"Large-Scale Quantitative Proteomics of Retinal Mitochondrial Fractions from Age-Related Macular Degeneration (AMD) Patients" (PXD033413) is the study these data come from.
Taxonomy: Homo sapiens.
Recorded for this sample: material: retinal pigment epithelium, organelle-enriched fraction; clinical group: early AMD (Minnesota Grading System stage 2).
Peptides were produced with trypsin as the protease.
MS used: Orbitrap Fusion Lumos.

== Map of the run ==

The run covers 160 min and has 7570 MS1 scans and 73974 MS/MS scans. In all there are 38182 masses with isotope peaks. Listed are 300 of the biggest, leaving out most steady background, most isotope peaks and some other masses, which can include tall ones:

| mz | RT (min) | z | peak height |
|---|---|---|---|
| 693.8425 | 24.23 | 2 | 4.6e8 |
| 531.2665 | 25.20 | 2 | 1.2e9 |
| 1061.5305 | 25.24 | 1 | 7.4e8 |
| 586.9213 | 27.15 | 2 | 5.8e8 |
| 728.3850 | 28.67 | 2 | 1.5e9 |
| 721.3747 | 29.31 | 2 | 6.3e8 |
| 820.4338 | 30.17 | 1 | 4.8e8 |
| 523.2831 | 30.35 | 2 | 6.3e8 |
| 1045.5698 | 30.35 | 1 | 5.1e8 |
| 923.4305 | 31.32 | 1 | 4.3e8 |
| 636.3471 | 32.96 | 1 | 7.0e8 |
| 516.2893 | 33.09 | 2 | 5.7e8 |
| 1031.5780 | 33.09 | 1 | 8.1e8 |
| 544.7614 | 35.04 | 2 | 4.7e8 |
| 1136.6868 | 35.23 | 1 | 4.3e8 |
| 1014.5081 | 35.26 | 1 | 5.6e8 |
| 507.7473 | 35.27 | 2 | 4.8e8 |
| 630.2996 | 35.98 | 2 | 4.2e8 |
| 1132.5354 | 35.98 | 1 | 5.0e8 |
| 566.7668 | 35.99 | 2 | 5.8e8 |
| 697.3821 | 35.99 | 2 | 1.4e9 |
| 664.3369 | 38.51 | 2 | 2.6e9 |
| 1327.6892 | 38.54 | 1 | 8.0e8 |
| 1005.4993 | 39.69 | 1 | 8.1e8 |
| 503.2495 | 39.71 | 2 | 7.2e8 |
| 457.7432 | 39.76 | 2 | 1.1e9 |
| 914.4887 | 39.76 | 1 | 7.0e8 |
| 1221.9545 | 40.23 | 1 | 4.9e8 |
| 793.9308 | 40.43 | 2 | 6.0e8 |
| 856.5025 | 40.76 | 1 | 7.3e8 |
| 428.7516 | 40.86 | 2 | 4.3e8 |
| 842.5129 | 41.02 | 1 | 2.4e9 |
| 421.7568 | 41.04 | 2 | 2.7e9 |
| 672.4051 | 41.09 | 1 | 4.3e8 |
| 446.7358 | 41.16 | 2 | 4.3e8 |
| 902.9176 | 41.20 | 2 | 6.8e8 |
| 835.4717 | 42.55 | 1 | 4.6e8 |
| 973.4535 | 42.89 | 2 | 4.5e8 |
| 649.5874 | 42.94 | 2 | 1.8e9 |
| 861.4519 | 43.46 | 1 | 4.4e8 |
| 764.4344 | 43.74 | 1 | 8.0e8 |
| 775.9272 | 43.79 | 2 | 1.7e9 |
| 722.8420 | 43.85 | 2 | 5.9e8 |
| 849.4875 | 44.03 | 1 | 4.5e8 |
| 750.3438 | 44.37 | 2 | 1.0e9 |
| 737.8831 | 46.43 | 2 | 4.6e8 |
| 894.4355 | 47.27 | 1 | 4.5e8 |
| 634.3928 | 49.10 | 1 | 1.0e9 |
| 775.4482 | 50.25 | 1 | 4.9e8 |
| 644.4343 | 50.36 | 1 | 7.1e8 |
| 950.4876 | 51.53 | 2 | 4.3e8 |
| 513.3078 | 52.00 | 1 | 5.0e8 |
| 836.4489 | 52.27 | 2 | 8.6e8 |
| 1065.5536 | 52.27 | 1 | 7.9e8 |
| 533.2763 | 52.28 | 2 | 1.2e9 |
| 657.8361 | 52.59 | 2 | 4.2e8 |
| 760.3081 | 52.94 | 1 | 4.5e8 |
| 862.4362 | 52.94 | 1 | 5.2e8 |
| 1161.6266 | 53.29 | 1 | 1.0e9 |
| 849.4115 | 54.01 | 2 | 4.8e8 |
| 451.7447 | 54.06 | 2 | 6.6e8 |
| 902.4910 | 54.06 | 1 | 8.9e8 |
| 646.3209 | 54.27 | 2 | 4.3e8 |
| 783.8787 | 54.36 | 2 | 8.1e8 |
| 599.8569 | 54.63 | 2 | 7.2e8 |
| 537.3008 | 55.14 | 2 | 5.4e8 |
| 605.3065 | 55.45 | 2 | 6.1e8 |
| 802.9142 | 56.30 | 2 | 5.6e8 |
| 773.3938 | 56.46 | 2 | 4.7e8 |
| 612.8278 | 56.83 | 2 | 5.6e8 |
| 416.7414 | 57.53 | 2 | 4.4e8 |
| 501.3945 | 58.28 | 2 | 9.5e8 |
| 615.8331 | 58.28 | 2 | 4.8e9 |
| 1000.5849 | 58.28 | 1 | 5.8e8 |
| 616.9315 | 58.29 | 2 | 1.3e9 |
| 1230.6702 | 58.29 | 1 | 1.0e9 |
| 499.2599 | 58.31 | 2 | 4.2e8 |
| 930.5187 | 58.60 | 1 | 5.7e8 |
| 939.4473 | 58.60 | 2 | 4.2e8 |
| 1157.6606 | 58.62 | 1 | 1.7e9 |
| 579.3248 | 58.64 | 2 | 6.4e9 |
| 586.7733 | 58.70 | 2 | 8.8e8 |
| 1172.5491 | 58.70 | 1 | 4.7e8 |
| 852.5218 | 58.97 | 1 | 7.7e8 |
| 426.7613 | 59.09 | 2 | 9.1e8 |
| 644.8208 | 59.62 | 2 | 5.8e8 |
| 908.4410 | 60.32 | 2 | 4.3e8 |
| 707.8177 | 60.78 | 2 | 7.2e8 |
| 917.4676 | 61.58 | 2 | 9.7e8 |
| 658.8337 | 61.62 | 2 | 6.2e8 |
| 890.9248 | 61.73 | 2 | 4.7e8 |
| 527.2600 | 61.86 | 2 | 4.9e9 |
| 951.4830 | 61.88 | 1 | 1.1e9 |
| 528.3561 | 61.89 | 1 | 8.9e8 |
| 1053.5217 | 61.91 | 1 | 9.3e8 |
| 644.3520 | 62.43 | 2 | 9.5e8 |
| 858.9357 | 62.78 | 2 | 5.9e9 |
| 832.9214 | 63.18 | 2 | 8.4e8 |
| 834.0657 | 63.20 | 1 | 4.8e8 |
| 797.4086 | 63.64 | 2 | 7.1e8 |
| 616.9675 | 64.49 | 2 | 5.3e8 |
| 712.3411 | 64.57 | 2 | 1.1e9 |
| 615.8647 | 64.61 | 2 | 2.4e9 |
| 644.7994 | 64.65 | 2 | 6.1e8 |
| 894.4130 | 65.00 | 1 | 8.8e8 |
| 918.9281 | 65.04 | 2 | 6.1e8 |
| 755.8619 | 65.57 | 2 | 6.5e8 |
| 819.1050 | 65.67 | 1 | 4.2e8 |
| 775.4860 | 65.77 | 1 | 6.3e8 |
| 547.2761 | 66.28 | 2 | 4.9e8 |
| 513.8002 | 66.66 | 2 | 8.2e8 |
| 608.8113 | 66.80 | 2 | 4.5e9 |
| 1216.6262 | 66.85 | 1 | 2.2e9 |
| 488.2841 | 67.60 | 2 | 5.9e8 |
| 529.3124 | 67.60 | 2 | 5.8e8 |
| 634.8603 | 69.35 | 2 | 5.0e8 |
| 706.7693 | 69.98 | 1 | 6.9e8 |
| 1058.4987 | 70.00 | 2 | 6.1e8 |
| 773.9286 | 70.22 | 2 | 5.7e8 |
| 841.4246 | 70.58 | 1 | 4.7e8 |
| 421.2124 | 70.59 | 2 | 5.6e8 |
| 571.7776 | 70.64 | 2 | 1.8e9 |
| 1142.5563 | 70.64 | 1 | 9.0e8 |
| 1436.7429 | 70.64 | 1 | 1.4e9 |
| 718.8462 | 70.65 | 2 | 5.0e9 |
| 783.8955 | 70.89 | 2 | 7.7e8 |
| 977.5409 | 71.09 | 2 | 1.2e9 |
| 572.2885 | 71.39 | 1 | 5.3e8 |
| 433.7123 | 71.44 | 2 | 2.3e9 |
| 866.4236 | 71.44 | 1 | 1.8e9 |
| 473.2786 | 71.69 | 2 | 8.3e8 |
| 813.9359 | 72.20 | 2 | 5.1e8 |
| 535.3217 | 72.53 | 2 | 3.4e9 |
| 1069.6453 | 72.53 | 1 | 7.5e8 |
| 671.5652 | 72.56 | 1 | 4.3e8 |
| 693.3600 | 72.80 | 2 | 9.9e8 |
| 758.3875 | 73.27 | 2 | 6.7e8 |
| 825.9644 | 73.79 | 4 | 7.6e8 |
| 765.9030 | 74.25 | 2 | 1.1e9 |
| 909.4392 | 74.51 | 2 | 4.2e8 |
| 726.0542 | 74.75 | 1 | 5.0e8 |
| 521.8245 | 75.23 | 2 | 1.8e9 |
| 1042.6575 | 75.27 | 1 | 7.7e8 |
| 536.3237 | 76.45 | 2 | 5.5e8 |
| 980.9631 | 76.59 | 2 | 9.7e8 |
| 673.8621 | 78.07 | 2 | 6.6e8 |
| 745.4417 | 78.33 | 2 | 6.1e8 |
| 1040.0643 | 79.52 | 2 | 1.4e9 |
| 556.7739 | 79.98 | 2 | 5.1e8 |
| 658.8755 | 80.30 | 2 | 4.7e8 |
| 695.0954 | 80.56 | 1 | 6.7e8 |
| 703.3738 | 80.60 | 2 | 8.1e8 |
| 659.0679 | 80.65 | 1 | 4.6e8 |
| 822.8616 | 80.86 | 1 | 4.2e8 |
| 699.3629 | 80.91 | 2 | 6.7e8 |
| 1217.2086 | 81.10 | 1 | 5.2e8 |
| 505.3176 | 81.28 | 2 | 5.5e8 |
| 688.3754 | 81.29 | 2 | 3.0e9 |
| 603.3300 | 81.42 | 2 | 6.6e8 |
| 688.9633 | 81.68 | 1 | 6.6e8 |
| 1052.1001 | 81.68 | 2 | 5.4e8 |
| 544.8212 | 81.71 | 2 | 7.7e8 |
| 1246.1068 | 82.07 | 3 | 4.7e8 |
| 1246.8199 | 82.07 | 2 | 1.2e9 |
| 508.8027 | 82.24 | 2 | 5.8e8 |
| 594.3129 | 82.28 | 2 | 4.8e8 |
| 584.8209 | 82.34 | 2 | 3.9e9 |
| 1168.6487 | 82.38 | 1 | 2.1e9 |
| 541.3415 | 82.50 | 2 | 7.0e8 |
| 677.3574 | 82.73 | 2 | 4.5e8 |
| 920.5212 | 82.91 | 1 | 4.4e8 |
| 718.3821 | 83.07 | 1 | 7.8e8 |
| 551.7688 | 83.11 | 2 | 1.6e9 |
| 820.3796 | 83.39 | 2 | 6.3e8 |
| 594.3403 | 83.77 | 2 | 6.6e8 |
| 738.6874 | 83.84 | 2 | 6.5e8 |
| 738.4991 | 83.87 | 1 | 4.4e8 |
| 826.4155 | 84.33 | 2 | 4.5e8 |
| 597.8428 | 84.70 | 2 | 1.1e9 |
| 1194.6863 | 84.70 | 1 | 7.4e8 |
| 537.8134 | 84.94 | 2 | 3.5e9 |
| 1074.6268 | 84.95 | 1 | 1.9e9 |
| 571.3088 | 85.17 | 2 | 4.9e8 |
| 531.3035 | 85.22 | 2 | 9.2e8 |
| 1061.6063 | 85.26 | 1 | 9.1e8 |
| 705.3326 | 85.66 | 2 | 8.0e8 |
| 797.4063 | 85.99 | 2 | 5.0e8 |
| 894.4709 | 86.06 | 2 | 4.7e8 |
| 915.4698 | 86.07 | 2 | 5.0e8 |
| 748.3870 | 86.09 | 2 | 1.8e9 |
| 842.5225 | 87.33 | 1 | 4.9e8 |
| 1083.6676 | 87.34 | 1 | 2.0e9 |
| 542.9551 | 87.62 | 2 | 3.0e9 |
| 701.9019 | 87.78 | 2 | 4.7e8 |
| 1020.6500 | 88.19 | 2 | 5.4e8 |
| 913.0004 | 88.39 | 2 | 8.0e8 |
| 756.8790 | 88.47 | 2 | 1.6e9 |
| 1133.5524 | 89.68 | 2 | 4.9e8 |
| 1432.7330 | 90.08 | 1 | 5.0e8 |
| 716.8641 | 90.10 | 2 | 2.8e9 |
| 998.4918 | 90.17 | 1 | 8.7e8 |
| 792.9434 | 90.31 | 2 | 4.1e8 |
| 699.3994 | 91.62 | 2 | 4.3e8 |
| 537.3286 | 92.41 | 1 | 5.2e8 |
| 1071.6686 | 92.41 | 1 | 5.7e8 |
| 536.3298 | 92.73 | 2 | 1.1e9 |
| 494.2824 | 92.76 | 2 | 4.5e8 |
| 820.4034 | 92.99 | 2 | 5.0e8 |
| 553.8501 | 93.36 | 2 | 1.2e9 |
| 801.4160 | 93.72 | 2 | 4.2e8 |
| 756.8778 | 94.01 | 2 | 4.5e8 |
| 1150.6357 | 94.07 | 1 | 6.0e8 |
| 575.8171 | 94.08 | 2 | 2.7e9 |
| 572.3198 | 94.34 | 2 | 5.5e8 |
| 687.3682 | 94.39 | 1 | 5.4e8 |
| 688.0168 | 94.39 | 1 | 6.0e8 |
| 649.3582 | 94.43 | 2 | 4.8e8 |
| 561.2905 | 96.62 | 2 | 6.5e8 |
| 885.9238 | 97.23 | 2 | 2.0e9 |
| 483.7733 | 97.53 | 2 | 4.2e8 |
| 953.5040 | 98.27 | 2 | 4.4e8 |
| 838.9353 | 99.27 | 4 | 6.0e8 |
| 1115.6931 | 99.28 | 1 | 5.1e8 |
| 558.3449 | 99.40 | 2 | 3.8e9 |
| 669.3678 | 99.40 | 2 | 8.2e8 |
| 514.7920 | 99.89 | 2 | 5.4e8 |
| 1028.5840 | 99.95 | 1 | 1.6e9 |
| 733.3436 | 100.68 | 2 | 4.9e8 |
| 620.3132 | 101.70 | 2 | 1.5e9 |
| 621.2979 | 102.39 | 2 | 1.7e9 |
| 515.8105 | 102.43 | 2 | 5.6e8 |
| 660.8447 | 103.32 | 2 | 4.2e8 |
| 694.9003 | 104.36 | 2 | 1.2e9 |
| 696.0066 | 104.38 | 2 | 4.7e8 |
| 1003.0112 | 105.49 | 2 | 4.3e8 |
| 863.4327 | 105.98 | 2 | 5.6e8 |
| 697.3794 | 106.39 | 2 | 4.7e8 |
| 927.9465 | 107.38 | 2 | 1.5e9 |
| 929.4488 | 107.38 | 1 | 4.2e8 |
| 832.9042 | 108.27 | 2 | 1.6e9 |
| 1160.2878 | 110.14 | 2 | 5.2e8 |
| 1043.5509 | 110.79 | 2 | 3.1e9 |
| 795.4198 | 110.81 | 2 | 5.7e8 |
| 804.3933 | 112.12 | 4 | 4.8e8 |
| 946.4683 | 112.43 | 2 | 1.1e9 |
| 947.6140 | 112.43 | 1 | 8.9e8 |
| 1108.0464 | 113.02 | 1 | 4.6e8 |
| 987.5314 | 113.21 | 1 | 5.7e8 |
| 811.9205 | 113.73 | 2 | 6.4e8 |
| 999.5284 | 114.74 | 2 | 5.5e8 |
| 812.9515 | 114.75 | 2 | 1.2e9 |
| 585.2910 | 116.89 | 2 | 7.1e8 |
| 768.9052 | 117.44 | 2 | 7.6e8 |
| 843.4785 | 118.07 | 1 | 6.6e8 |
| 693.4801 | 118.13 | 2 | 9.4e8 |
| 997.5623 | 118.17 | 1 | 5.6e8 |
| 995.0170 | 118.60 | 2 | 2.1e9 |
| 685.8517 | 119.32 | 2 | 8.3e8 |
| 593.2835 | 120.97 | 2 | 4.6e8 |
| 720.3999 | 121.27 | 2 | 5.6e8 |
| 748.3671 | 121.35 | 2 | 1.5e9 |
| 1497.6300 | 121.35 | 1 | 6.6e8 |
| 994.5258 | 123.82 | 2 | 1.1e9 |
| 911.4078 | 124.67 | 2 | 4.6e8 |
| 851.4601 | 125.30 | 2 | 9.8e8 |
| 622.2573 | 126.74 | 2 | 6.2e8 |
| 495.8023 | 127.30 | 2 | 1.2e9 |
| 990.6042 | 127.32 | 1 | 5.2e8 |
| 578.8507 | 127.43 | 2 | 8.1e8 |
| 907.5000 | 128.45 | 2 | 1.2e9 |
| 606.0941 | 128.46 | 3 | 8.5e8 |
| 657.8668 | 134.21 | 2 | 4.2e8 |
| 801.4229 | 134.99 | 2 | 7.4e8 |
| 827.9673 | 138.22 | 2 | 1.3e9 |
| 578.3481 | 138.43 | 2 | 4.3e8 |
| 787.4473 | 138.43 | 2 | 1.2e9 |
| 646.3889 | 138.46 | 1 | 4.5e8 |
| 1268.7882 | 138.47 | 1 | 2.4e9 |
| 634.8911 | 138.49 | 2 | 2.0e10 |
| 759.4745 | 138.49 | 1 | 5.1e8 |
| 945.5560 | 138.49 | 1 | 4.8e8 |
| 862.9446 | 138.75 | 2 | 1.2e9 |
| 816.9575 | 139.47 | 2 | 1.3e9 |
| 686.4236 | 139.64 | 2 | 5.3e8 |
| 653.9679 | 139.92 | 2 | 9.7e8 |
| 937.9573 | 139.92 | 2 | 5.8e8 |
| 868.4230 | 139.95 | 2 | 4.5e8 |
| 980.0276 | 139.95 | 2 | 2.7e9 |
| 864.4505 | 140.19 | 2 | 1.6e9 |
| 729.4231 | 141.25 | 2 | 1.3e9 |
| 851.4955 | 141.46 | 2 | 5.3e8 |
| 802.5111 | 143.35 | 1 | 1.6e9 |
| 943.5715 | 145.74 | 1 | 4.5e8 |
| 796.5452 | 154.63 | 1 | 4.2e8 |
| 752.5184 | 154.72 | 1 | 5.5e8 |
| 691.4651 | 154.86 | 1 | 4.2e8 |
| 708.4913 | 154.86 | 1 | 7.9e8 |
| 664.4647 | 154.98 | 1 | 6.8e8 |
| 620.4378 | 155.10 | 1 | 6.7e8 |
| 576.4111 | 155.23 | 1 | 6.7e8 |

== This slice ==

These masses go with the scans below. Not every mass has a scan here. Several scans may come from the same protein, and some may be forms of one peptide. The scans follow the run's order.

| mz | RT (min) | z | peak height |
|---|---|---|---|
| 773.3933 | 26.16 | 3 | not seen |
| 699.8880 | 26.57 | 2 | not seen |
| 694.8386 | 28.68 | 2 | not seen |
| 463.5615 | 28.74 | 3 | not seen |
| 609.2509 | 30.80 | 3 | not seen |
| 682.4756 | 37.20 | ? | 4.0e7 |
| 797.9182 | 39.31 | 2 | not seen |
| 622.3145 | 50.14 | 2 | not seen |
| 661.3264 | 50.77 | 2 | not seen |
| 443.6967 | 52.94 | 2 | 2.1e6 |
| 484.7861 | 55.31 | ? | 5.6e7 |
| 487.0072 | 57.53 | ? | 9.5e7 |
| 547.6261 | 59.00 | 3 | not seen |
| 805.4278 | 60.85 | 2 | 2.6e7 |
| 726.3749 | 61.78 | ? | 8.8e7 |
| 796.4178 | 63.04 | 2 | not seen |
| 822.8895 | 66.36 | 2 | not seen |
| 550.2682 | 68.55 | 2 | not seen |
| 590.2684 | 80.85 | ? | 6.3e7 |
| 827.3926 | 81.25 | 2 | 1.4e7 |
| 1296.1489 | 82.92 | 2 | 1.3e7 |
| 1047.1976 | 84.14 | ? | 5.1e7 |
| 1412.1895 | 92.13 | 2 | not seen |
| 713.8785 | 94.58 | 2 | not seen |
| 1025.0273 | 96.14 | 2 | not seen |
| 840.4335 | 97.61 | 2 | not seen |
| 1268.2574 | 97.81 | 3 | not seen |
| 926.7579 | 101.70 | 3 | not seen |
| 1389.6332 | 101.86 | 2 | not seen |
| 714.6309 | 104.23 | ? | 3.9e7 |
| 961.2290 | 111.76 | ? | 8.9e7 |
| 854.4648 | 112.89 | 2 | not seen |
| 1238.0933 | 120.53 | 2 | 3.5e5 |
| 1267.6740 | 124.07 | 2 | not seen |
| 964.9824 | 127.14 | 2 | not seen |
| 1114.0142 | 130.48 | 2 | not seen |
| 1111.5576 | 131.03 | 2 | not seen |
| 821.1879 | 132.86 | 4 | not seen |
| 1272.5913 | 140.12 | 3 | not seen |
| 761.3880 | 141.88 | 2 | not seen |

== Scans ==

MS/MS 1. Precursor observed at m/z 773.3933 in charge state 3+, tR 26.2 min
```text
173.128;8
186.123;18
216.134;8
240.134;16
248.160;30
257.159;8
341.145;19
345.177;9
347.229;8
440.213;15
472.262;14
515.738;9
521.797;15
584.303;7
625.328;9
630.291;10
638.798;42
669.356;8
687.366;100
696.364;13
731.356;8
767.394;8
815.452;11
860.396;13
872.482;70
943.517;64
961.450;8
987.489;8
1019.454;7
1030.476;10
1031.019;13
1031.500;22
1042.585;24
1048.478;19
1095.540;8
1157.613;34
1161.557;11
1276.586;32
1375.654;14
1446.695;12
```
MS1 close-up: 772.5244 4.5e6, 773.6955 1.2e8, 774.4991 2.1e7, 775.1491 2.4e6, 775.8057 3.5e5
Sequence: KESKEEETSIDVAGKPNEVTK (prob. 0.99)
Source protein: Monocarboxylate transporter 1 (SLC16A1, P53985)
Fragment ions:
int(GK): 186.123
int(SK): 216.134
b2-H2O: 240.134
y2: 248.160
int(AGK): 257.159
int(PNE): 341.145
b3: 345.177
y3: 347.229
int(PNEV): 440.213
y9++: 472.262
b9-H2O++: 515.738
y10++: 521.797
b5-H2O: 584.303
b11++: 638.798
y6-H2O: 669.356
y6: 687.366
b6: 731.356
precursor-H2O+++: 767.394
b7: 860.396
y8: 872.482
y9: 943.517
b8: 961.450
b9-H2O: 1030.476
y19++: 1031.019
y10: 1042.585
b9: 1048.478
y20++: 1095.540
y11: 1157.613
b10: 1161.557
b11: 1276.586
b12: 1375.654
b13: 1446.695

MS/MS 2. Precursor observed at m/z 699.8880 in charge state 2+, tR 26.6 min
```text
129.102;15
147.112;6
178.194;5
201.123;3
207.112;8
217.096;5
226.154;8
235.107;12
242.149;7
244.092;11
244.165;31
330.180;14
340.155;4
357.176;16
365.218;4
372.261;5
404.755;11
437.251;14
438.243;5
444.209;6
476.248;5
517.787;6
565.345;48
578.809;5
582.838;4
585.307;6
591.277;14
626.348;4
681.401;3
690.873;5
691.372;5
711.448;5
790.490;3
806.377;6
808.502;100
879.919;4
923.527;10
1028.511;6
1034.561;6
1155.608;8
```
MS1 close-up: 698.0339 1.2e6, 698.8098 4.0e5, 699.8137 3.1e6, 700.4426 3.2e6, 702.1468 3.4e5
Sequence: FSLQDPPNKKPK (prob. 0.99)
Source protein: UDP-glucose 6-dehydrogenase (UGDH, O60701)
Fragment ions:
y1-H2O: 129.102
y1: 147.112
int(SL): 201.123
a2: 207.112
b2-H2O: 217.096
y2-H2O: 226.154
b2: 235.107
int(LQ): 242.149
int(QD): 244.092
y2: 244.165
b3-H2O: 330.180
int(LQD): 357.176
y3: 372.261
y7++: 404.755
int(PPNK): 437.251
int(SLQD): 444.209
b4: 476.248
y9-NH3++: 517.787
int(PPNKK): 565.345
y10++: 582.838
b5: 591.277
y11++: 626.348
precursor-NH3++: 691.372
y6: 711.448
y7: 808.502
y8: 923.527
y9-NH3: 1034.561
b10: 1155.608

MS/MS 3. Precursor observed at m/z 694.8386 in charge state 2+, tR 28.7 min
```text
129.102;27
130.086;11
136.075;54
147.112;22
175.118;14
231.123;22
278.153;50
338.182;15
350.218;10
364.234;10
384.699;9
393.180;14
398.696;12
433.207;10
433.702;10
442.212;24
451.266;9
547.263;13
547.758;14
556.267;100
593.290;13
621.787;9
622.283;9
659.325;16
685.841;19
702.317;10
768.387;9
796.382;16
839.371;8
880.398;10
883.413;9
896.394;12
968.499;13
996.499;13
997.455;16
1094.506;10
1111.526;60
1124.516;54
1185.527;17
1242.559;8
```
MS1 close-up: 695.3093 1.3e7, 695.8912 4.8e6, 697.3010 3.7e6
Sequence: RPGNFSHSLDMK (prob. 0.99)
Source protein: Acetyl-coenzyme A transporter 1 (SLC33A1, O00400)
Fragment ions:
y1-H2O: 129.102
y1-NH3: 130.086
y1: 147.112
y2: 278.153
int(HSL): 338.182
y3: 393.180
b7++: 398.696
b8-H2O++: 433.207
b8-NH3++: 433.702
b8++: 442.212
b10-H2O++: 547.263
b10-NH3++: 547.758
b10++: 556.267
y5: 593.290
b11++: 621.787
b6: 659.325
precursor-H2O++: 685.841
a7: 768.387
b7: 796.382
b8: 883.413
a9: 968.499
b9: 996.499
b10-NH3: 1094.506
b10: 1111.526
b11: 1242.559

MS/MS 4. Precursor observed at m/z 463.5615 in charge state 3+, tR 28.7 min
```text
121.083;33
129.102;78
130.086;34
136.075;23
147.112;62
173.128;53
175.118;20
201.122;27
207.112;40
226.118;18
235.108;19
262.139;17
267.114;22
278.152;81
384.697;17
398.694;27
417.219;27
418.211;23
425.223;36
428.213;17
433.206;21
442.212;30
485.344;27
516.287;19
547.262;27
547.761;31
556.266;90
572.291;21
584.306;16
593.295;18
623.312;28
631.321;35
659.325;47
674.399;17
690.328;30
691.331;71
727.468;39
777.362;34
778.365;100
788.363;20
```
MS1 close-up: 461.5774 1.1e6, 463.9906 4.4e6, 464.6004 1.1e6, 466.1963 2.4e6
The same neutral mass as scan 3, in a different charge state and at about the same time. The peaks in common include scan 3's b6, b7++, b8++, b10++, y1, y2 and y5.
Sequence: RPGNFSHSLDMK (prob. 0.99)
Source protein: Acetyl-coenzyme A transporter 1 (SLC33A1, O00400)
Fragment ions:
y1-H2O: 129.102
y1-NH3: 130.086
y1: 147.112
int(SL-CO): 173.128
int(SL): 201.122
int(FS-CO): 207.112
int(FS): 235.108
y2: 278.152
b7++: 398.694
b4: 425.223
b8-H2O++: 433.206
b8++: 442.212
b10-H2O++: 547.262
b10-H2O++ isotope: 547.761
b10++: 556.266
b5: 572.291
y5: 593.295
b6: 659.325
b7-H2O: 778.365

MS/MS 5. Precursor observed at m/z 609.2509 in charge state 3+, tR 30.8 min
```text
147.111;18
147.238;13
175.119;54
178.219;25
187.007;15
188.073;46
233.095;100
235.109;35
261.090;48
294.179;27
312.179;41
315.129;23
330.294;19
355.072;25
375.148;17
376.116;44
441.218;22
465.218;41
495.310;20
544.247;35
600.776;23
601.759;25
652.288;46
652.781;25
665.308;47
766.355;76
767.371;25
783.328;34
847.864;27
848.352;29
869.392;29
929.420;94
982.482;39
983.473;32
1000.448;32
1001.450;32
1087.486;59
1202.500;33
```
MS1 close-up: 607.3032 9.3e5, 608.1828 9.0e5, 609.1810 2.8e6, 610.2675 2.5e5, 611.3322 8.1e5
Sequence: MEDFTDSAYTSHEHR (prob. 0.99)
Source protein: Alpha-catulin (CTNNAL1, Q9UBT7)
Fragment ions:
y1: 175.119
a2: 233.095
int(AY): 235.109
b2: 261.090
y2: 312.179
int(TDSA): 375.148
b3: 376.116
y3: 441.218
y7++: 465.218
y9++: 544.247
y10++: 601.759
y11++: 652.288
y5: 665.308
y6: 766.355
y13++: 783.328
y14++: 847.864
y7: 929.420
y8: 1000.448
y8 isotope: 1001.450
y9: 1087.486
y10: 1202.500

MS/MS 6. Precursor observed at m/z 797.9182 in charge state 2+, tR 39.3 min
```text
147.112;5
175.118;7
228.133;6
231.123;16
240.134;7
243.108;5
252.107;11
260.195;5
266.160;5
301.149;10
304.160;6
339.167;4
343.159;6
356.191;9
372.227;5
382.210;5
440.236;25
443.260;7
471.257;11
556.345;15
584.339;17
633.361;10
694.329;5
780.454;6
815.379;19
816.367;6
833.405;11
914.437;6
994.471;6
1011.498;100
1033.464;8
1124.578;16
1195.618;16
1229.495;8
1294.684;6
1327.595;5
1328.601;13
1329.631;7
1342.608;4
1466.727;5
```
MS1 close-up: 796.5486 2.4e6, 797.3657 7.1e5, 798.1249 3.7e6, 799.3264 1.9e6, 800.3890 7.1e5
Sequence: KGDVALPVPYDHQR (prob. 0.99)
Source protein: Platelet-derived growth factor receptor beta (PDGFRB, P09619)
Fragment ions:
y1: 175.118
b3: 301.149
int(GDVA): 343.159
b4-H2O: 382.210
y3: 440.236
a5: 443.260
b5: 471.257
a6: 556.345
b6: 584.339
b8: 780.454
y6: 815.379
y7: 914.437
y8-NH3: 994.471
y8: 1011.498
y9: 1124.578
y10: 1195.618
y11: 1294.684
y13: 1466.727

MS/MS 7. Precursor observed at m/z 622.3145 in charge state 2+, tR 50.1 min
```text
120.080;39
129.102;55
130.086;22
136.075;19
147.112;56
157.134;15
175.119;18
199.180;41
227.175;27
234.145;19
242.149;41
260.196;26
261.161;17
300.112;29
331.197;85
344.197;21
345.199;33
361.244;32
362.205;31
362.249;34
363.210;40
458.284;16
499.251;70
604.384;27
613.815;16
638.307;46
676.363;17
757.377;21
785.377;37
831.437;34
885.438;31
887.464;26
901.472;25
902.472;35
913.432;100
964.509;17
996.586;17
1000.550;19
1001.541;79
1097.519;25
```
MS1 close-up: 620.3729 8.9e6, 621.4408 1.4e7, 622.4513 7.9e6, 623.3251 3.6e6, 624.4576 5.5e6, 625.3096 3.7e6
Sequence: C(pyrocam)RPLQFQPSK (prob. 0.75)
Source protein: Arginyl-tRNA--protein transferase 1 (ATE1, O95260), if the peptide is right
Fragment ions:
Imm-F: 120.080
y1-H2O: 129.102
y1-NH3: 130.086
y1: 147.112
y2: 234.145
b2: 300.112
y3: 331.197
b5: 638.307
a6: 757.377
b6: 785.377
a7: 885.438
b7: 913.432
b9: 1097.519

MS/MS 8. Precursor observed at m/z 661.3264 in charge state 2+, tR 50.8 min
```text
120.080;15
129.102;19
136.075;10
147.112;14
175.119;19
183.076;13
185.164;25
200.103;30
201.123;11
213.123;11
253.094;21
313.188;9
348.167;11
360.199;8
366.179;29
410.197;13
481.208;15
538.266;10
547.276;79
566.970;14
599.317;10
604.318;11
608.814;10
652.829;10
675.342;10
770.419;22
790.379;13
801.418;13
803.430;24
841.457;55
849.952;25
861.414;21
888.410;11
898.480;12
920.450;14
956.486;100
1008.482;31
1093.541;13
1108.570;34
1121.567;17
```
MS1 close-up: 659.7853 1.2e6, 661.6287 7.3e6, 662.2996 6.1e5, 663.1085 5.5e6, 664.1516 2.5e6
Sequence: DLHDANTD(-h2o)LIGR (prob. 0.30); or DLHDANT(-h2o)DLIGR (prob. 0.10)
Source protein: Monocarboxylate transporter 1 (SLC16A1, P53985), if the peptide is right
Fragment ions for the first candidate:
y1: 175.119
a2: 201.123
int(HD): 253.094
b3-H2O: 348.167
b3: 366.179
b4: 481.208
y10-H2O++: 538.266
y10++: 547.276
y7: 770.419
y8: 841.457
y9: 956.486
y10: 1093.541

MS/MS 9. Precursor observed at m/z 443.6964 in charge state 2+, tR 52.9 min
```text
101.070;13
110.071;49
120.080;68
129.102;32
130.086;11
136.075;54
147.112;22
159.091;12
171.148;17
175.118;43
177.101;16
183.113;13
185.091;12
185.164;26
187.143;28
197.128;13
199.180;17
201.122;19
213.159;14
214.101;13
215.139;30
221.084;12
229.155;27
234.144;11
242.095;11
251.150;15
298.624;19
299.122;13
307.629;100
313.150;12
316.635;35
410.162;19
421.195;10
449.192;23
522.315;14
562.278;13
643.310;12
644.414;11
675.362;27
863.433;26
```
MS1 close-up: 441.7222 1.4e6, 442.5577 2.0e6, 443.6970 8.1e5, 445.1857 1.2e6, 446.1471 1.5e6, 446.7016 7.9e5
Sequence: not identified

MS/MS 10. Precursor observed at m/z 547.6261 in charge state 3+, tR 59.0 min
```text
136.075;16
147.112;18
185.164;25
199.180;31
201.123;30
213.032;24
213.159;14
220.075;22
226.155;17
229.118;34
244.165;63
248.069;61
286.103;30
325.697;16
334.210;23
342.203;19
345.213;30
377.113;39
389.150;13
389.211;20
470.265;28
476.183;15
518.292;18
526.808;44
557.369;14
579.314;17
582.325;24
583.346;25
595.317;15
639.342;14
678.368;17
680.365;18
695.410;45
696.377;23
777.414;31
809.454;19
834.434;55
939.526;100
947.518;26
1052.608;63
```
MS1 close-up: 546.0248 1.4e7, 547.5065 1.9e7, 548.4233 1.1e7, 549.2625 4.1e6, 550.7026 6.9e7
Sequence: SC(cam)EVIIGSTHVLTPK (prob. 0.99)
Source protein: Syntaxin-binding protein 3 (STXBP3, O00186)
Fragment ions:
y1: 147.112
int(VI-CO): 185.164
int(EV-CO): 201.123
int(VI): 213.159
a2: 220.075
y2-H2O: 226.155
int(EV): 229.118
y2: 244.165
b2: 248.069
int(EVI): 342.203
y3: 345.213
b3: 377.113
int(C(cam)EV): 389.150
y9++: 470.265
b4: 476.183
y10-NH3++: 518.292
y10++: 526.808
y5: 557.369
y11++: 583.346
y14++: 777.414
y9: 939.526
y10: 1052.608

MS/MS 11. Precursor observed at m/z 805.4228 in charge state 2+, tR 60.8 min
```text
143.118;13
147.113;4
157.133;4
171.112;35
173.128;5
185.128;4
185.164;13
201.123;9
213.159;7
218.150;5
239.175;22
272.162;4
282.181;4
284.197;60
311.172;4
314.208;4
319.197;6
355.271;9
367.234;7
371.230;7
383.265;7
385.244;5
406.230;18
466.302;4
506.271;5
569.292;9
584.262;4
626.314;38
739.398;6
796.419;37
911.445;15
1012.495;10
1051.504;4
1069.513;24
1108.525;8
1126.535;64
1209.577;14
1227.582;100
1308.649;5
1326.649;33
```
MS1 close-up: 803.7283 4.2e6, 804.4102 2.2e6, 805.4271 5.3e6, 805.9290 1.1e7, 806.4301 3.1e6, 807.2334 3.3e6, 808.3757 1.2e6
Sequence: VAIVTGGTDGIGYSTAK (prob. 0.99)
Source protein: Polyprenol dehydrogenase (DHRSX, Q8N5I4)
Fragment ions:
a2: 143.118
y1: 147.113
int(AI-CO): 157.133
b2: 171.112
int(AI): 185.128
int(IV-CO): 185.164
y2-NH3: 201.123
int(IV): 213.159
y2: 218.150
b3: 284.197
int(IVT): 314.208
y3: 319.197
a4: 355.271
int(IVTG): 371.230
b4: 383.265
int(AIVT): 385.244
y4: 406.230
b5-H2O: 466.302
y5: 569.292
y6: 626.314
y7: 739.398
y8: 796.419
y9: 911.445
y10: 1012.495
y11-H2O: 1051.504
y11: 1069.513
y12-H2O: 1108.525
y12: 1126.535
y13-H2O: 1209.577
y13: 1227.582
y14-H2O: 1308.649
y14: 1326.649

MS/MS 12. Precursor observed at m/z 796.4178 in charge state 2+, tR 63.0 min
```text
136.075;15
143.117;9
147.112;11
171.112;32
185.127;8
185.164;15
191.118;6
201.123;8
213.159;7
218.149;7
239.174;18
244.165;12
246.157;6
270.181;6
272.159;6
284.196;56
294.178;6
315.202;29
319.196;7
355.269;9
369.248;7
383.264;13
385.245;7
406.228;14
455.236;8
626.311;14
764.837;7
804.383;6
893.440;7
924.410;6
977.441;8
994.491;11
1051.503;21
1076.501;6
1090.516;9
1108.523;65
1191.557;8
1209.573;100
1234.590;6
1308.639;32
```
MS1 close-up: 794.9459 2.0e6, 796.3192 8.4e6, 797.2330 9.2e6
Compared with scan 11, the neutral mass is about 18.01 Da lighter. Shared peaks include scan 11's b2, b3, b4, y1, y2, y3, y4 and y6. Shifted by that mass: scan 11's y9 to 893.440, y11 to 1051.503, y12 to 1108.523, y13 to 1209.573, y14 to 1308.639.
Sequence: VAIVTGGTD(-h2o)GIGYSTAK (prob. 0.80)
Source protein: Polyprenol dehydrogenase (DHRSX, Q8N5I4), if the peptide is right
Fragment ions:
Imm-Y: 136.075
a2: 143.117
y1: 147.112
b2: 171.112
int(AI): 185.127
int(IV-CO): 185.164
y2-NH3: 201.123
int(IV): 213.159
y2: 218.149
b3: 284.196
y3: 319.196
a4: 355.269
b4: 383.264
int(AIVT): 385.245
y4: 406.228
y6: 626.311
y9: 893.440
y11: 1051.503
y12-H2O: 1090.516
y12: 1108.523
y13-H2O: 1191.557
y13: 1209.573
y14: 1308.639

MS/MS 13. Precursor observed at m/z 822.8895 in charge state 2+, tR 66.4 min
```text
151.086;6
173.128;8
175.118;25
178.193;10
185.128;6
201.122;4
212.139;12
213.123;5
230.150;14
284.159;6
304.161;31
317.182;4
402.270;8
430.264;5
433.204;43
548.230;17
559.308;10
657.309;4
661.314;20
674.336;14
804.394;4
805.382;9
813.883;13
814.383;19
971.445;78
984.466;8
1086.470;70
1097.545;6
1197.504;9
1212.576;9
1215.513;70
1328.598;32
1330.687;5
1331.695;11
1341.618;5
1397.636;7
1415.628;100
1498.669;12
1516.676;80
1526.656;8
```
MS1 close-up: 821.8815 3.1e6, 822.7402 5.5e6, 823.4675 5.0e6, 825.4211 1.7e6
Sequence: KTSLEDFYLDEER (prob. 0.99)
Source protein: Pigment epithelium-derived factor (SERPINF1, P36955)
Fragment ions:
int(SL-CO): 173.128
y1: 175.118
int(SL): 201.122
b2-H2O: 212.139
b2-NH3: 213.123
b2: 230.150
y2: 304.161
b3: 317.182
a4: 402.270
b4: 430.264
y3: 433.204
y4: 548.230
b5: 559.308
b6-NH3: 657.309
y5: 661.314
b6: 674.336
precursor-H2O++: 813.883
precursor-NH3++: 814.383
y7: 971.445
b8: 984.466
y8: 1086.470
b9: 1097.545
y9-H2O: 1197.504
b10: 1212.576
y9: 1215.513
y10: 1328.598
b11: 1341.618
y11: 1415.628
y12-H2O: 1498.669
y12: 1516.676

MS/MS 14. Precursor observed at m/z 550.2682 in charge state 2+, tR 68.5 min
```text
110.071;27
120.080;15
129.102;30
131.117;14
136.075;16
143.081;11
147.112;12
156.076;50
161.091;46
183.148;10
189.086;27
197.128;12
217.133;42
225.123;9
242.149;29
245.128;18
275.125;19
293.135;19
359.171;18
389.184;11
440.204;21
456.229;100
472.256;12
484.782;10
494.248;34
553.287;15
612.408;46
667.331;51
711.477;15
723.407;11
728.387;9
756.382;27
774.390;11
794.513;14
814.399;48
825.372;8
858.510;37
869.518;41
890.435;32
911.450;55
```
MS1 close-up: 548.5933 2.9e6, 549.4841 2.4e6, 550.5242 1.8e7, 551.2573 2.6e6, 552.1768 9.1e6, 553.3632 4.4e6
Sequence: no confident match

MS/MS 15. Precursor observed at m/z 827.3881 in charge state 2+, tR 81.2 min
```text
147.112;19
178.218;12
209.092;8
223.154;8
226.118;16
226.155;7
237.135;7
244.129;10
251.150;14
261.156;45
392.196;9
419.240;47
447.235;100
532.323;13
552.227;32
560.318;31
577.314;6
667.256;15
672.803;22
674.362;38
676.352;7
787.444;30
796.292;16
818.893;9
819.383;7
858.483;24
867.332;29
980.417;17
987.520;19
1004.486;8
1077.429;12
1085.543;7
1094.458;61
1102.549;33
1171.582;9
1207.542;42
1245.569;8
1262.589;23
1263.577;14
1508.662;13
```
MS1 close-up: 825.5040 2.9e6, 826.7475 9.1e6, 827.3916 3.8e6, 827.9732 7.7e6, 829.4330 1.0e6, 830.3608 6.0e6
Sequence: (pyro)-QVVHLNLAEDC(cam)MNK (prob. 0.99)
Source protein: Syntaxin-binding protein 3 (STXBP3, O00186)
Fragment ions:
y1: 147.112
int(HL-CO): 223.154
int(VH): 237.135
y2-NH3: 244.129
int(HL): 251.150
y2: 261.156
y3: 392.196
a4: 419.240
b4: 447.235
a5: 532.323
y4: 552.227
b5: 560.318
y5: 667.256
y11++: 672.803
b6: 674.362
b7: 787.444
y6: 796.292
b8: 858.483
y7: 867.332
y8: 980.417
b9: 987.520
y9-NH3: 1077.429
y9: 1094.458
b10: 1102.549
y10: 1207.542
b11: 1262.589

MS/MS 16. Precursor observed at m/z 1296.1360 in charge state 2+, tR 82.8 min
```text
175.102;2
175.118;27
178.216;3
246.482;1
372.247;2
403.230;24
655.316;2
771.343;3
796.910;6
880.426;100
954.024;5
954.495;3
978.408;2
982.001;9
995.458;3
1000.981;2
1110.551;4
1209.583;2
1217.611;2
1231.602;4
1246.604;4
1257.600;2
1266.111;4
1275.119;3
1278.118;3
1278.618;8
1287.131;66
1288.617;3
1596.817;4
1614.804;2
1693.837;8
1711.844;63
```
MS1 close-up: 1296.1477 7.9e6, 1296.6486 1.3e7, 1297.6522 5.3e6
Sequence: EIEQEAAVELSQLRDPQHDLDR (prob. 0.90)
Source protein: Cytochrome b-c1 complex subunit Rieske, mitochondrial (UQCRFS1, P47985)
Fragment ions:
y1: 175.118
y3: 403.230
y5: 655.316
b7: 771.343
y13++: 796.910
y7: 880.426
y17++: 982.001
y8: 995.458
y19++: 1110.551
precursor-H2O++: 1287.131
b14: 1596.817
b15-H2O: 1693.837
b15: 1711.844

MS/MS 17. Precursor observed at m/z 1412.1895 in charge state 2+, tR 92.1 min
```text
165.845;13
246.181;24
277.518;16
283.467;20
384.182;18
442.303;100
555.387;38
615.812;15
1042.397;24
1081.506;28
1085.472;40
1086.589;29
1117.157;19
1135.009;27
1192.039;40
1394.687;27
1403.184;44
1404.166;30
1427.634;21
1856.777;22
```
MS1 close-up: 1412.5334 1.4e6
Sequence: TNHEDSDKDHSFLTNDELAVLPVVK (prob. 0.90)
Source protein: Tyrosine-protein phosphatase non-receptor type 13 (PTPN13, Q12923)
Fragment ions:
y2: 246.181
y4: 442.303
y5: 555.387
b9: 1042.397
b19++: 1085.472
b20++: 1135.009
precursor-H2O++: 1403.184
b16: 1856.777

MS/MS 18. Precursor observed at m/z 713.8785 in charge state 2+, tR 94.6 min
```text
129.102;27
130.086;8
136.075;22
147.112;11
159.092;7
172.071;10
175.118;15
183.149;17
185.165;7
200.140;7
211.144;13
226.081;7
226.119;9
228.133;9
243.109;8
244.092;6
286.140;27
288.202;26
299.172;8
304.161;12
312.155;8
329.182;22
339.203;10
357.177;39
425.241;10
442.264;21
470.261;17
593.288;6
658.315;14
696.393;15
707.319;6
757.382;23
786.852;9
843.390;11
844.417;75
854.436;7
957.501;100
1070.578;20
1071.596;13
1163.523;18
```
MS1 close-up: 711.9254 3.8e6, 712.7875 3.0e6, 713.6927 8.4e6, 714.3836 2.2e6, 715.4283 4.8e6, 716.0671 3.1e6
Sequence: LGDAILSVN(-nh3)GTDLR (prob. 0.70)
Source protein: Beta-2-syntrophin (SNTB2, Q13425), if the peptide is right
Fragment ions:
y1: 175.118
int(GDA): 244.092
b3: 286.140
y2: 288.202
a4: 329.182
b4: 357.177
a5: 442.264
b5: 470.261
y6: 658.315
y7: 757.382
y8: 844.417
y9: 957.501
y10: 1070.578

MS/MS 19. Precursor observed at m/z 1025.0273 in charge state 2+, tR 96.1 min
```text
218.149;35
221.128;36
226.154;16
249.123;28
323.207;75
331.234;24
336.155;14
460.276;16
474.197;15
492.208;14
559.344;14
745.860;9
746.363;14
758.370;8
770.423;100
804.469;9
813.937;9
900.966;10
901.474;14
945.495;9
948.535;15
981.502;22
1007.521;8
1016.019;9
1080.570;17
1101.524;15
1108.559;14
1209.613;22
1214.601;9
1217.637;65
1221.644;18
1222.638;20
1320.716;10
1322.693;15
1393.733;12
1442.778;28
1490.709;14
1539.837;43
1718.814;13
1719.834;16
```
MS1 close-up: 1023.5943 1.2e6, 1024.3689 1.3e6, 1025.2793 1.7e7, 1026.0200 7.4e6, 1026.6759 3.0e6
Sequence: TFSSSPPKPGDIFEVELAK (prob. 0.99)
Source protein: Tyrosine-protein phosphatase non-receptor type 13 (PTPN13, Q12923)
Fragment ions:
y2: 218.149
a2: 221.128
int(PK): 226.154
b2: 249.123
int(PPK): 323.207
y3: 331.234
b3: 336.155
y4: 460.276
b5-H2O: 492.208
y5: 559.344
b14++: 745.860
b14++ isotope: 746.363
y14++: 770.423
y15++: 813.937
y17++: 900.966
y17++ isotope: 901.474
y8: 948.535
precursor-H2O++: 1016.019
b11: 1101.524
b12: 1214.601
y11: 1217.637
y13: 1442.778
b14: 1490.709
y14: 1539.837
b16: 1718.814
Further peaks fit a co-eluting peptide: SLGETQLVLYGDVEELKR, charge 2, m/z 1025.04; its peaks: y8 945.495, y9 1108.559, y10 1221.644, y11 1320.716

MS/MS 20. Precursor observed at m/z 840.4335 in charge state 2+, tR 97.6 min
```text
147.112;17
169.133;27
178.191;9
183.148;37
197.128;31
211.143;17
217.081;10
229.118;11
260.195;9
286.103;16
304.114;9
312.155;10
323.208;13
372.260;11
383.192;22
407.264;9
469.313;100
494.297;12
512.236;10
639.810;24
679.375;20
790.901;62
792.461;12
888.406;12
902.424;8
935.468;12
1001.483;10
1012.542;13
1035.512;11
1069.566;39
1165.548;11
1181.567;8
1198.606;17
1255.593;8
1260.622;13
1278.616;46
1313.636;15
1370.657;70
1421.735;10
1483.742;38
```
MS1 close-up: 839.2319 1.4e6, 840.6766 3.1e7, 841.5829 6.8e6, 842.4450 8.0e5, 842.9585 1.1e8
Sequence: VPLGDEGGYINASFIK (prob. 0.99)
Source protein: Tyrosine-protein phosphatase non-receptor type 13 (PTPN13, Q12923)
Fragment ions:
y1: 147.112
a2: 169.133
int(PL-CO): 183.148
b2: 197.128
int(PL): 211.143
y2: 260.195
int(PLGD): 383.192
y3: 407.264
y4: 494.297
int(PLGDE): 512.236
y6: 679.375
y15++: 790.901
y7: 792.461
b9: 888.406
b10: 1001.483
y9: 1012.542
y10: 1069.566
y11-NH3: 1181.567
y11: 1198.606
b13-H2O: 1255.593
y12: 1313.636
y13: 1370.657
y14: 1483.742

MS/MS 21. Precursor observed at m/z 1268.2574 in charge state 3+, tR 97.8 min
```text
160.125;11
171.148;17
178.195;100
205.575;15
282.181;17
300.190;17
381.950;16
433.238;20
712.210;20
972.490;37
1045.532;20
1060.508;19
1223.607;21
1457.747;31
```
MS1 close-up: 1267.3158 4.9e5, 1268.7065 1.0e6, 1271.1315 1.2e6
Sequence: VVTVSSATHYVAELNMDDLQSSAC(cam)YSPHAAYAQSK selected as M+2 (prob. 0.60)
Source protein: Polyprenol dehydrogenase (DHRSX, Q8N5I4), if the peptide is right
Fragment ions:
a2: 171.148
b3-H2O: 282.181
b3: 300.190
y4: 433.238
y9: 972.490
b10: 1045.532
b14: 1457.747

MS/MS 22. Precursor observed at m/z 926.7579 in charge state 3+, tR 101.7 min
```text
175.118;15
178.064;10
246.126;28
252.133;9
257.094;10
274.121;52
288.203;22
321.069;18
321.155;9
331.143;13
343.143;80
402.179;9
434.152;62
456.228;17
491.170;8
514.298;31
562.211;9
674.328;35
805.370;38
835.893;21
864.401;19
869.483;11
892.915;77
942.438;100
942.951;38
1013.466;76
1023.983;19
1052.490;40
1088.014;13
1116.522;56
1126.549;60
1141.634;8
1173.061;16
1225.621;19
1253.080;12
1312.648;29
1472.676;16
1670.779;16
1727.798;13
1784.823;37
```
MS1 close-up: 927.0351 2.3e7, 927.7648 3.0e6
Sequence: IC(cam)C(cam)IGAGYVGGPTC(cam)SVIAHMC(cam)PEIR (prob. 0.99)
Source protein: UDP-glucose 6-dehydrogenase (UGDH, O60701)
Fragment ions:
y1: 175.118
a2: 246.126
b2: 274.121
y2: 288.203
int(C(cam)C(cam)): 321.069
int(C(cam)IG): 331.143
int(C(cam)IGA): 402.179
b3: 434.152
int(C(cam)C(cam)IG): 491.170
y4: 514.298
y5: 674.328
y6: 805.370
y14++: 835.893
y15++: 864.401
y16++: 892.915
y8: 1013.466
y18++: 1023.983
y19++: 1052.490
y20++: 1088.014
y21++: 1116.522
y9: 1126.549
y22++: 1173.061
y10: 1225.621
y23++: 1253.080
y11: 1312.648
y12: 1472.676
y14: 1670.779
y15: 1727.798
y16: 1784.823

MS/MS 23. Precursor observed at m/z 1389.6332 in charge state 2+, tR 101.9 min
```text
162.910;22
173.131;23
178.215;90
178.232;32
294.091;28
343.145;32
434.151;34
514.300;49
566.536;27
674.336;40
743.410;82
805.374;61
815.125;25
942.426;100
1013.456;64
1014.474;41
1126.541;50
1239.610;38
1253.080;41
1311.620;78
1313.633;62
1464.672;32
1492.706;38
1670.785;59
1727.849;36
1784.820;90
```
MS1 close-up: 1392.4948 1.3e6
Same neutral mass as scan 22, at another charge and at about the same time. The peaks in common include scan 22's y4, y5, y6, y8, y9, y14, y16 and y23++.
Sequence: IC(cam)C(cam)IGAGYVGGPTC(cam)SVIAHMC(cam)PEIR (prob. 0.90)
Source protein: UDP-glucose 6-dehydrogenase (UGDH, O60701)
Fragment ions:
b3: 434.151
y4: 514.300
y5: 674.336
y6: 805.374
y7: 942.426
y8: 1013.456
y9: 1126.541
y23++: 1253.080
y14: 1670.785
y16: 1784.820

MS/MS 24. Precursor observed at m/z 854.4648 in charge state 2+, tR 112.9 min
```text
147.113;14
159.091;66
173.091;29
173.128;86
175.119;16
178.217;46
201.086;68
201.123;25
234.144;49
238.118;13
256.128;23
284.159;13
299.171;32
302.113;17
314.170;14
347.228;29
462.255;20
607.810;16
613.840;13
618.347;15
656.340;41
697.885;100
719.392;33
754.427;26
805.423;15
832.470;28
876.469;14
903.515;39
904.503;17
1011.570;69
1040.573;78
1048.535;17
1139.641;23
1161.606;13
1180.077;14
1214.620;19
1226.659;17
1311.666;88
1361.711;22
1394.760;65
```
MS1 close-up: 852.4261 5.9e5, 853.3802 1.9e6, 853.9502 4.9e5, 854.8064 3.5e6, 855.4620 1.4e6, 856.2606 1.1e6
Sequence: AELPASVHALTGVDLSK (prob. 0.99)
Source protein: Flotillin-2 (FLOT2, Q14254)
Fragment ions:
y1: 147.113
a2: 173.091
int(LS-CO): 173.128
b2: 201.086
int(LS): 201.123
y2: 234.144
int(PAS-H2O): 238.118
int(PAS): 256.128
b3: 314.170
y3: 347.228
y4: 462.255
y12++: 613.840
y6: 618.347
y14++: 697.885
y7: 719.392
y15++: 754.427
b8: 805.423
y8: 832.470
y9: 903.515
y10: 1040.573
y11: 1139.641
y12: 1226.659
b14: 1361.711
y14: 1394.760

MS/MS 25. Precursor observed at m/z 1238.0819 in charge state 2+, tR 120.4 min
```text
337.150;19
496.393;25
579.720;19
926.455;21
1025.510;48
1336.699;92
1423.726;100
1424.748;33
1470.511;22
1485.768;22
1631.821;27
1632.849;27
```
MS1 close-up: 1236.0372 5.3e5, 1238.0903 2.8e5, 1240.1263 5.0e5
Sequence: DAVFDGSSC(cam)ISPTIVQQFGYQR (prob. 0.60)
Source protein: RAF proto-oncogene serine/threonine-protein kinase (RAF1, P04049), if the peptide is right
Fragment ions:
y7: 926.455
y8: 1025.510
y11: 1336.699
y12: 1423.726

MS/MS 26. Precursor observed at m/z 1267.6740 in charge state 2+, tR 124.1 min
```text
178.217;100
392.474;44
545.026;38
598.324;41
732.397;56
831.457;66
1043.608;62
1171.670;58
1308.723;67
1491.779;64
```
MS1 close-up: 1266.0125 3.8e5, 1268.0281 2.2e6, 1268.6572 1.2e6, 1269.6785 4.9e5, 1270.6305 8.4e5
Sequence: VLQQEAEIDSIHQLVVGATENIK (prob. 0.90)
Source protein: Syntaxin-18 (STX18, Q9P2W9)
Fragment ions:
b5: 598.324
y7: 732.397
y8: 831.457
y10: 1043.608
y11: 1171.670
y12: 1308.723

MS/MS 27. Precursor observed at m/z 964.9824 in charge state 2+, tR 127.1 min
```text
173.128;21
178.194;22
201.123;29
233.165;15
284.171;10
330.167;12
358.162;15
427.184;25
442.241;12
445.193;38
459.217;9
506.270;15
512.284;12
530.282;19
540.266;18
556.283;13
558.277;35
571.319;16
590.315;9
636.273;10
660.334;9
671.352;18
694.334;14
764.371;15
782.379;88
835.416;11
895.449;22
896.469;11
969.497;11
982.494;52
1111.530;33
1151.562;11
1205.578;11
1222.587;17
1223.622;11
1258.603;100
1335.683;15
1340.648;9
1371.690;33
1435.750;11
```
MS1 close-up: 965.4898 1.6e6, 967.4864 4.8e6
Sequence: SLEDLIFESLPENASHK (prob. 0.99)
Source protein: Arginyl-tRNA--protein transferase 1 (ATE1, O95260)
Fragment ions:
a2: 173.128
b2: 201.123
y2: 284.171
b3: 330.167
int(LED): 358.162
b4-H2O: 427.184
y4: 442.241
b4: 445.193
a5: 530.282
b5-H2O: 540.266
y5: 556.283
b5: 558.277
int(PENASH): 636.273
y7-H2O: 764.371
y7: 782.379
y9: 982.494
y10: 1111.530
y11: 1258.603
y12: 1371.690

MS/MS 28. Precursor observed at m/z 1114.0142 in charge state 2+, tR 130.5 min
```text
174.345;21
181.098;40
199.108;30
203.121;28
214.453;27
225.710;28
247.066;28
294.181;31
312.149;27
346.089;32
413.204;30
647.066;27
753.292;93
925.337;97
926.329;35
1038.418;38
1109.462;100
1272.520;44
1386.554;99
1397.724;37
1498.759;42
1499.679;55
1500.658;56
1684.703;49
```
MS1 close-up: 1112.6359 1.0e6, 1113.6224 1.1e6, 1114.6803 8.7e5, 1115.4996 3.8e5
Sequence: unknown

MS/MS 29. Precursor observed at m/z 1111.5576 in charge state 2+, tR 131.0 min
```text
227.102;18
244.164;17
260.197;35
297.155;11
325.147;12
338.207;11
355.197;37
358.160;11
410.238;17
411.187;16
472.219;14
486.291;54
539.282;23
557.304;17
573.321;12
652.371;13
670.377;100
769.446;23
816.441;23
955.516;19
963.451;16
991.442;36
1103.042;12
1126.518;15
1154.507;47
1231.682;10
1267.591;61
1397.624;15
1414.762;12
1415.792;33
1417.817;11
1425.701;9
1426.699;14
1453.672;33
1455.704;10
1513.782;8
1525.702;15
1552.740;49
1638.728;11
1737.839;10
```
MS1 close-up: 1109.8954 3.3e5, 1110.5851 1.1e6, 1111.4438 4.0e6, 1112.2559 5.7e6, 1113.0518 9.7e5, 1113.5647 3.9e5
Sequence: (pyro)-QIIEDQSGHYIWVPSPEKL (prob. 0.99)
Source protein: Disks large homolog 3 (DLG3, Q92796)
Fragment ions:
int(PE): 227.102
y2: 260.197
b3: 338.207
int(PEK): 355.197
int(IED): 358.160
int(PSPE): 411.187
y4: 486.291
int(PSPEK): 539.282
y5: 573.321
y6-H2O: 652.371
y6: 670.377
y7: 769.446
y8: 955.516
a9: 963.451
b9: 991.442
precursor-NH3++: 1103.042
a10: 1126.518
b10: 1154.507
y10: 1231.682
b11: 1267.591
b12: 1453.672
b13: 1552.740
y15-H2O: 1737.839

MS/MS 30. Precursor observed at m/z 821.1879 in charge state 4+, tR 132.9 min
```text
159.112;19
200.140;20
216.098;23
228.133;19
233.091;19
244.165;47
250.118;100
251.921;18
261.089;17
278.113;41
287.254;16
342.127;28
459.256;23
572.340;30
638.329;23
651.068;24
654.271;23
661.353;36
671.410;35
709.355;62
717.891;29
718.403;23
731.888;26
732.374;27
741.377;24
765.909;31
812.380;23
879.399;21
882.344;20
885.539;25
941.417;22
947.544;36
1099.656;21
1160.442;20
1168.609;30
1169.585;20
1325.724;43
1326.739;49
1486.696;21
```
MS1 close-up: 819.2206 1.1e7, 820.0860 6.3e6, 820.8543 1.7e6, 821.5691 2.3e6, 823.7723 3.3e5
Sequence: SVSLEGVSHHAAIEILQNAPEDVTLVISQPK (prob. 0.90)
Source protein: Tyrosine-protein phosphatase non-receptor type 13 (PTPN13, Q12923)
Fragment ions:
a2: 159.112
y2: 244.165
int(PED): 342.127
y4: 459.256
y5: 572.340
y6: 671.410
b14++: 709.355
b8-H2O: 741.377
b15++: 765.909
y8: 885.539
y12: 1325.724

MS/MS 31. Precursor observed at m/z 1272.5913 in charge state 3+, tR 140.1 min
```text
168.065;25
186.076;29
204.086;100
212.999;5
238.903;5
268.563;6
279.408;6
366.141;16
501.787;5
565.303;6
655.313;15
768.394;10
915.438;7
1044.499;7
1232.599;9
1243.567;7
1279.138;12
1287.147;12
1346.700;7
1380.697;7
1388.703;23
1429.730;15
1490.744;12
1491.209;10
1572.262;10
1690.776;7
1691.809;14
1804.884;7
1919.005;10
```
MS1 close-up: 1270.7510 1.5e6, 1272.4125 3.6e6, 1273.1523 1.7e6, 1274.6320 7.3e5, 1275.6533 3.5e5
Sequence: VTQNLTLIEESLTSEFIHDIDR, glycosylated (about 1241 Da of glycan, composition uncertain), taking the precursor as the M+1 isotope peak (prob. 0.90)
Source protein: Pigment epithelium-derived factor (SERPINF1, P36955)
Fragment ions:
oxonium HexNAc-2H2O: 168.065
oxonium HexNAc-H2O: 186.076
oxonium HexNAc: 204.086
oxonium HexHexNAc: 366.141
y5: 655.313
y6: 768.394
y8: 1044.499
y10: 1232.599
Y0++: 1287.147
Y1++: 1388.703
y14: 1690.776
b17: 1919.005

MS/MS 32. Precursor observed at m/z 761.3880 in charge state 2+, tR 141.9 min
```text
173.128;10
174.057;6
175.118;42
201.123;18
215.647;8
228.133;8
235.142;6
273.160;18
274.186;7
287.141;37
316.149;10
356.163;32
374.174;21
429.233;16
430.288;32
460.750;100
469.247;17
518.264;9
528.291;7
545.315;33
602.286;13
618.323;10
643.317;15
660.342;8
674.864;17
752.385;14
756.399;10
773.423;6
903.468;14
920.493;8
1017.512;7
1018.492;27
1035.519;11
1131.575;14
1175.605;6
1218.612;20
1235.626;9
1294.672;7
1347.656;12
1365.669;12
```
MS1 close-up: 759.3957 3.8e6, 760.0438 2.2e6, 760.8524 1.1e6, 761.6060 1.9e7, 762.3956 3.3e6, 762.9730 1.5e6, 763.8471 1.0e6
Sequence: (ac)-MLSLDFLDDVRR (prob. 0.99)
Source protein: Signal peptidase complex catalytic subunit SEC11A (SEC11A, P67812)
Fragment ions:
int(LS-CO): 173.128
b1: 174.057
y1: 175.118
int(LS): 201.123
b2: 287.141
int(SLD): 316.149
b3-H2O: 356.163
b3: 374.174
int(LSLD): 429.233
y3: 430.288
y7++: 460.750
b4-H2O: 469.247
y8++: 518.264
y4-NH3: 528.291
y4: 545.315
b5: 602.286
y10++: 618.323
y5-NH3: 643.317
y5: 660.342
y11++: 674.864
precursor-H2O++: 752.385
y6-NH3: 756.399
y6: 773.423
y7-NH3: 903.468
y7: 920.493
y8-H2O: 1017.512
y8-NH3: 1018.492
y8: 1035.519
y9-NH3: 1131.575
y10-NH3: 1218.612
y10: 1235.626
b11: 1347.656

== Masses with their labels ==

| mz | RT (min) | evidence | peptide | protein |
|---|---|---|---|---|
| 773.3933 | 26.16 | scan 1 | KESKEEETSIDVAGKPNEVTK | SLC16A1 |
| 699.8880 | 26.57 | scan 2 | FSLQDPPNKKPK | UGDH |
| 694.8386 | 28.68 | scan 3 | RPGNFSHSLDMK | SLC33A1 |
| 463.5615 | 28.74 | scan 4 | RPGNFSHSLDMK | SLC33A1 |
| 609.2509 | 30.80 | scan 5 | MEDFTDSAYTSHEHR | CTNNAL1 |
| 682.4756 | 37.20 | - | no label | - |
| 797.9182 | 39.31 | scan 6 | KGDVALPVPYDHQR | PDGFRB |
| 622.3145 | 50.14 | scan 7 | C(pyrocam)RPLQFQPSK (uncertain) | ATE1, if the peptide is right |
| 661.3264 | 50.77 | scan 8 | DLHDANTD(-h2o)LIGR (only a guess) | SLC16A1, if the peptide is right |
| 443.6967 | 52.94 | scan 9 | no label | - |
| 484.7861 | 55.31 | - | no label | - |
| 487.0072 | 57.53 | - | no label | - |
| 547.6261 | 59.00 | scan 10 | SC(cam)EVIIGSTHVLTPK | STXBP3 |
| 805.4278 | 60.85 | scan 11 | VAIVTGGTDGIGYSTAK | DHRSX |
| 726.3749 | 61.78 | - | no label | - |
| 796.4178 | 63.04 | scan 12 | VAIVTGGTD(-h2o)GIGYSTAK (uncertain) | DHRSX, if the peptide is right |
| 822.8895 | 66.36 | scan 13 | KTSLEDFYLDEER | SERPINF1 |
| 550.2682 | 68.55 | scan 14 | no label | - |
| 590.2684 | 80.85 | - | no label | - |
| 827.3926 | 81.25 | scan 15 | (pyro)-QVVHLNLAEDC(cam)MNK | STXBP3 |
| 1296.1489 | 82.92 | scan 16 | EIEQEAAVELSQLRDPQHDLDR | UQCRFS1 |
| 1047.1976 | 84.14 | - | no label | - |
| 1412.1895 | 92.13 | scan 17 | TNHEDSDKDHSFLTNDELAVLPVVK | PTPN13 |
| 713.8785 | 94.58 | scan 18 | LGDAILSVN(-nh3)GTDLR (uncertain) | SNTB2, if the peptide is right |
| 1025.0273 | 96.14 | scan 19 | TFSSSPPKPGDIFEVELAK | PTPN13 |
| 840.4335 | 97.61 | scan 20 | VPLGDEGGYINASFIK | PTPN13 |
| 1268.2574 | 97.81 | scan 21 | VVTVSSATHYVAELNMDDLQSSAC(cam)YSPHAAYAQSK selected as M+2 (uncertain) | DHRSX, if the peptide is right |
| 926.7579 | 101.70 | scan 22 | IC(cam)C(cam)IGAGYVGGPTC(cam)SVIAHMC(cam)PEIR | UGDH |
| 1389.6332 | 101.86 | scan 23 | IC(cam)C(cam)IGAGYVGGPTC(cam)SVIAHMC(cam)PEIR | UGDH |
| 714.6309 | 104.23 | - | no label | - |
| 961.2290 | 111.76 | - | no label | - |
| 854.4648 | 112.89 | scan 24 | AELPASVHALTGVDLSK | FLOT2 |
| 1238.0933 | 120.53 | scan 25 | DAVFDGSSC(cam)ISPTIVQQFGYQR (uncertain) | RAF1, if the peptide is right |
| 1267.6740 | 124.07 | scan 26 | VLQQEAEIDSIHQLVVGATENIK | STX18 |
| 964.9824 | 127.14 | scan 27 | SLEDLIFESLPENASHK | ATE1 |
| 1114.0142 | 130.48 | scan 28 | no label | - |
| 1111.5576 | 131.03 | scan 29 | (pyro)-QIIEDQSGHYIWVPSPEKL | DLG3 |
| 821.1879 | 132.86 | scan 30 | SVSLEGVSHHAAIEILQNAPEDVTLVISQPK | PTPN13 |
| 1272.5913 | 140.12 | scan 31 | VTQNLTLIEESLTSEFIHDIDR plus an N-glycan near 1241 Da; its composition is open, taking the precursor as the M+1 isotope peak | SERPINF1 |
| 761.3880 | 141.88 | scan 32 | (ac)-MLSLDFLDDVRR | SEC11A |

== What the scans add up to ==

- Scans 2, 22 and 23: 2 peptides of UDP-glucose 6-dehydrogenase (UGDH, O60701). These scans cover residues 7-31 and 482-493 of its 494 residues.
- Scans 10 and 15: 2 peptides of Syntaxin-binding protein 3 (STXBP3, O00186). These scans cover residues 344-357 and 556-570 of its 592 residues.
- Scans 13 and 31: 2 peptides of Pigment epithelium-derived factor (SERPINF1, P36955). These scans cover residues 225-237 and 282-303 of its 418 residues.
- Scans 17, 19, 20 and 30: 4 peptides of Tyrosine-protein phosphatase non-receptor type 13 (PTPN13, Q12923). These scans cover residues 1149-1179, 1355-1373, 2161-2185 and 2254-2269 of its 2485 residues.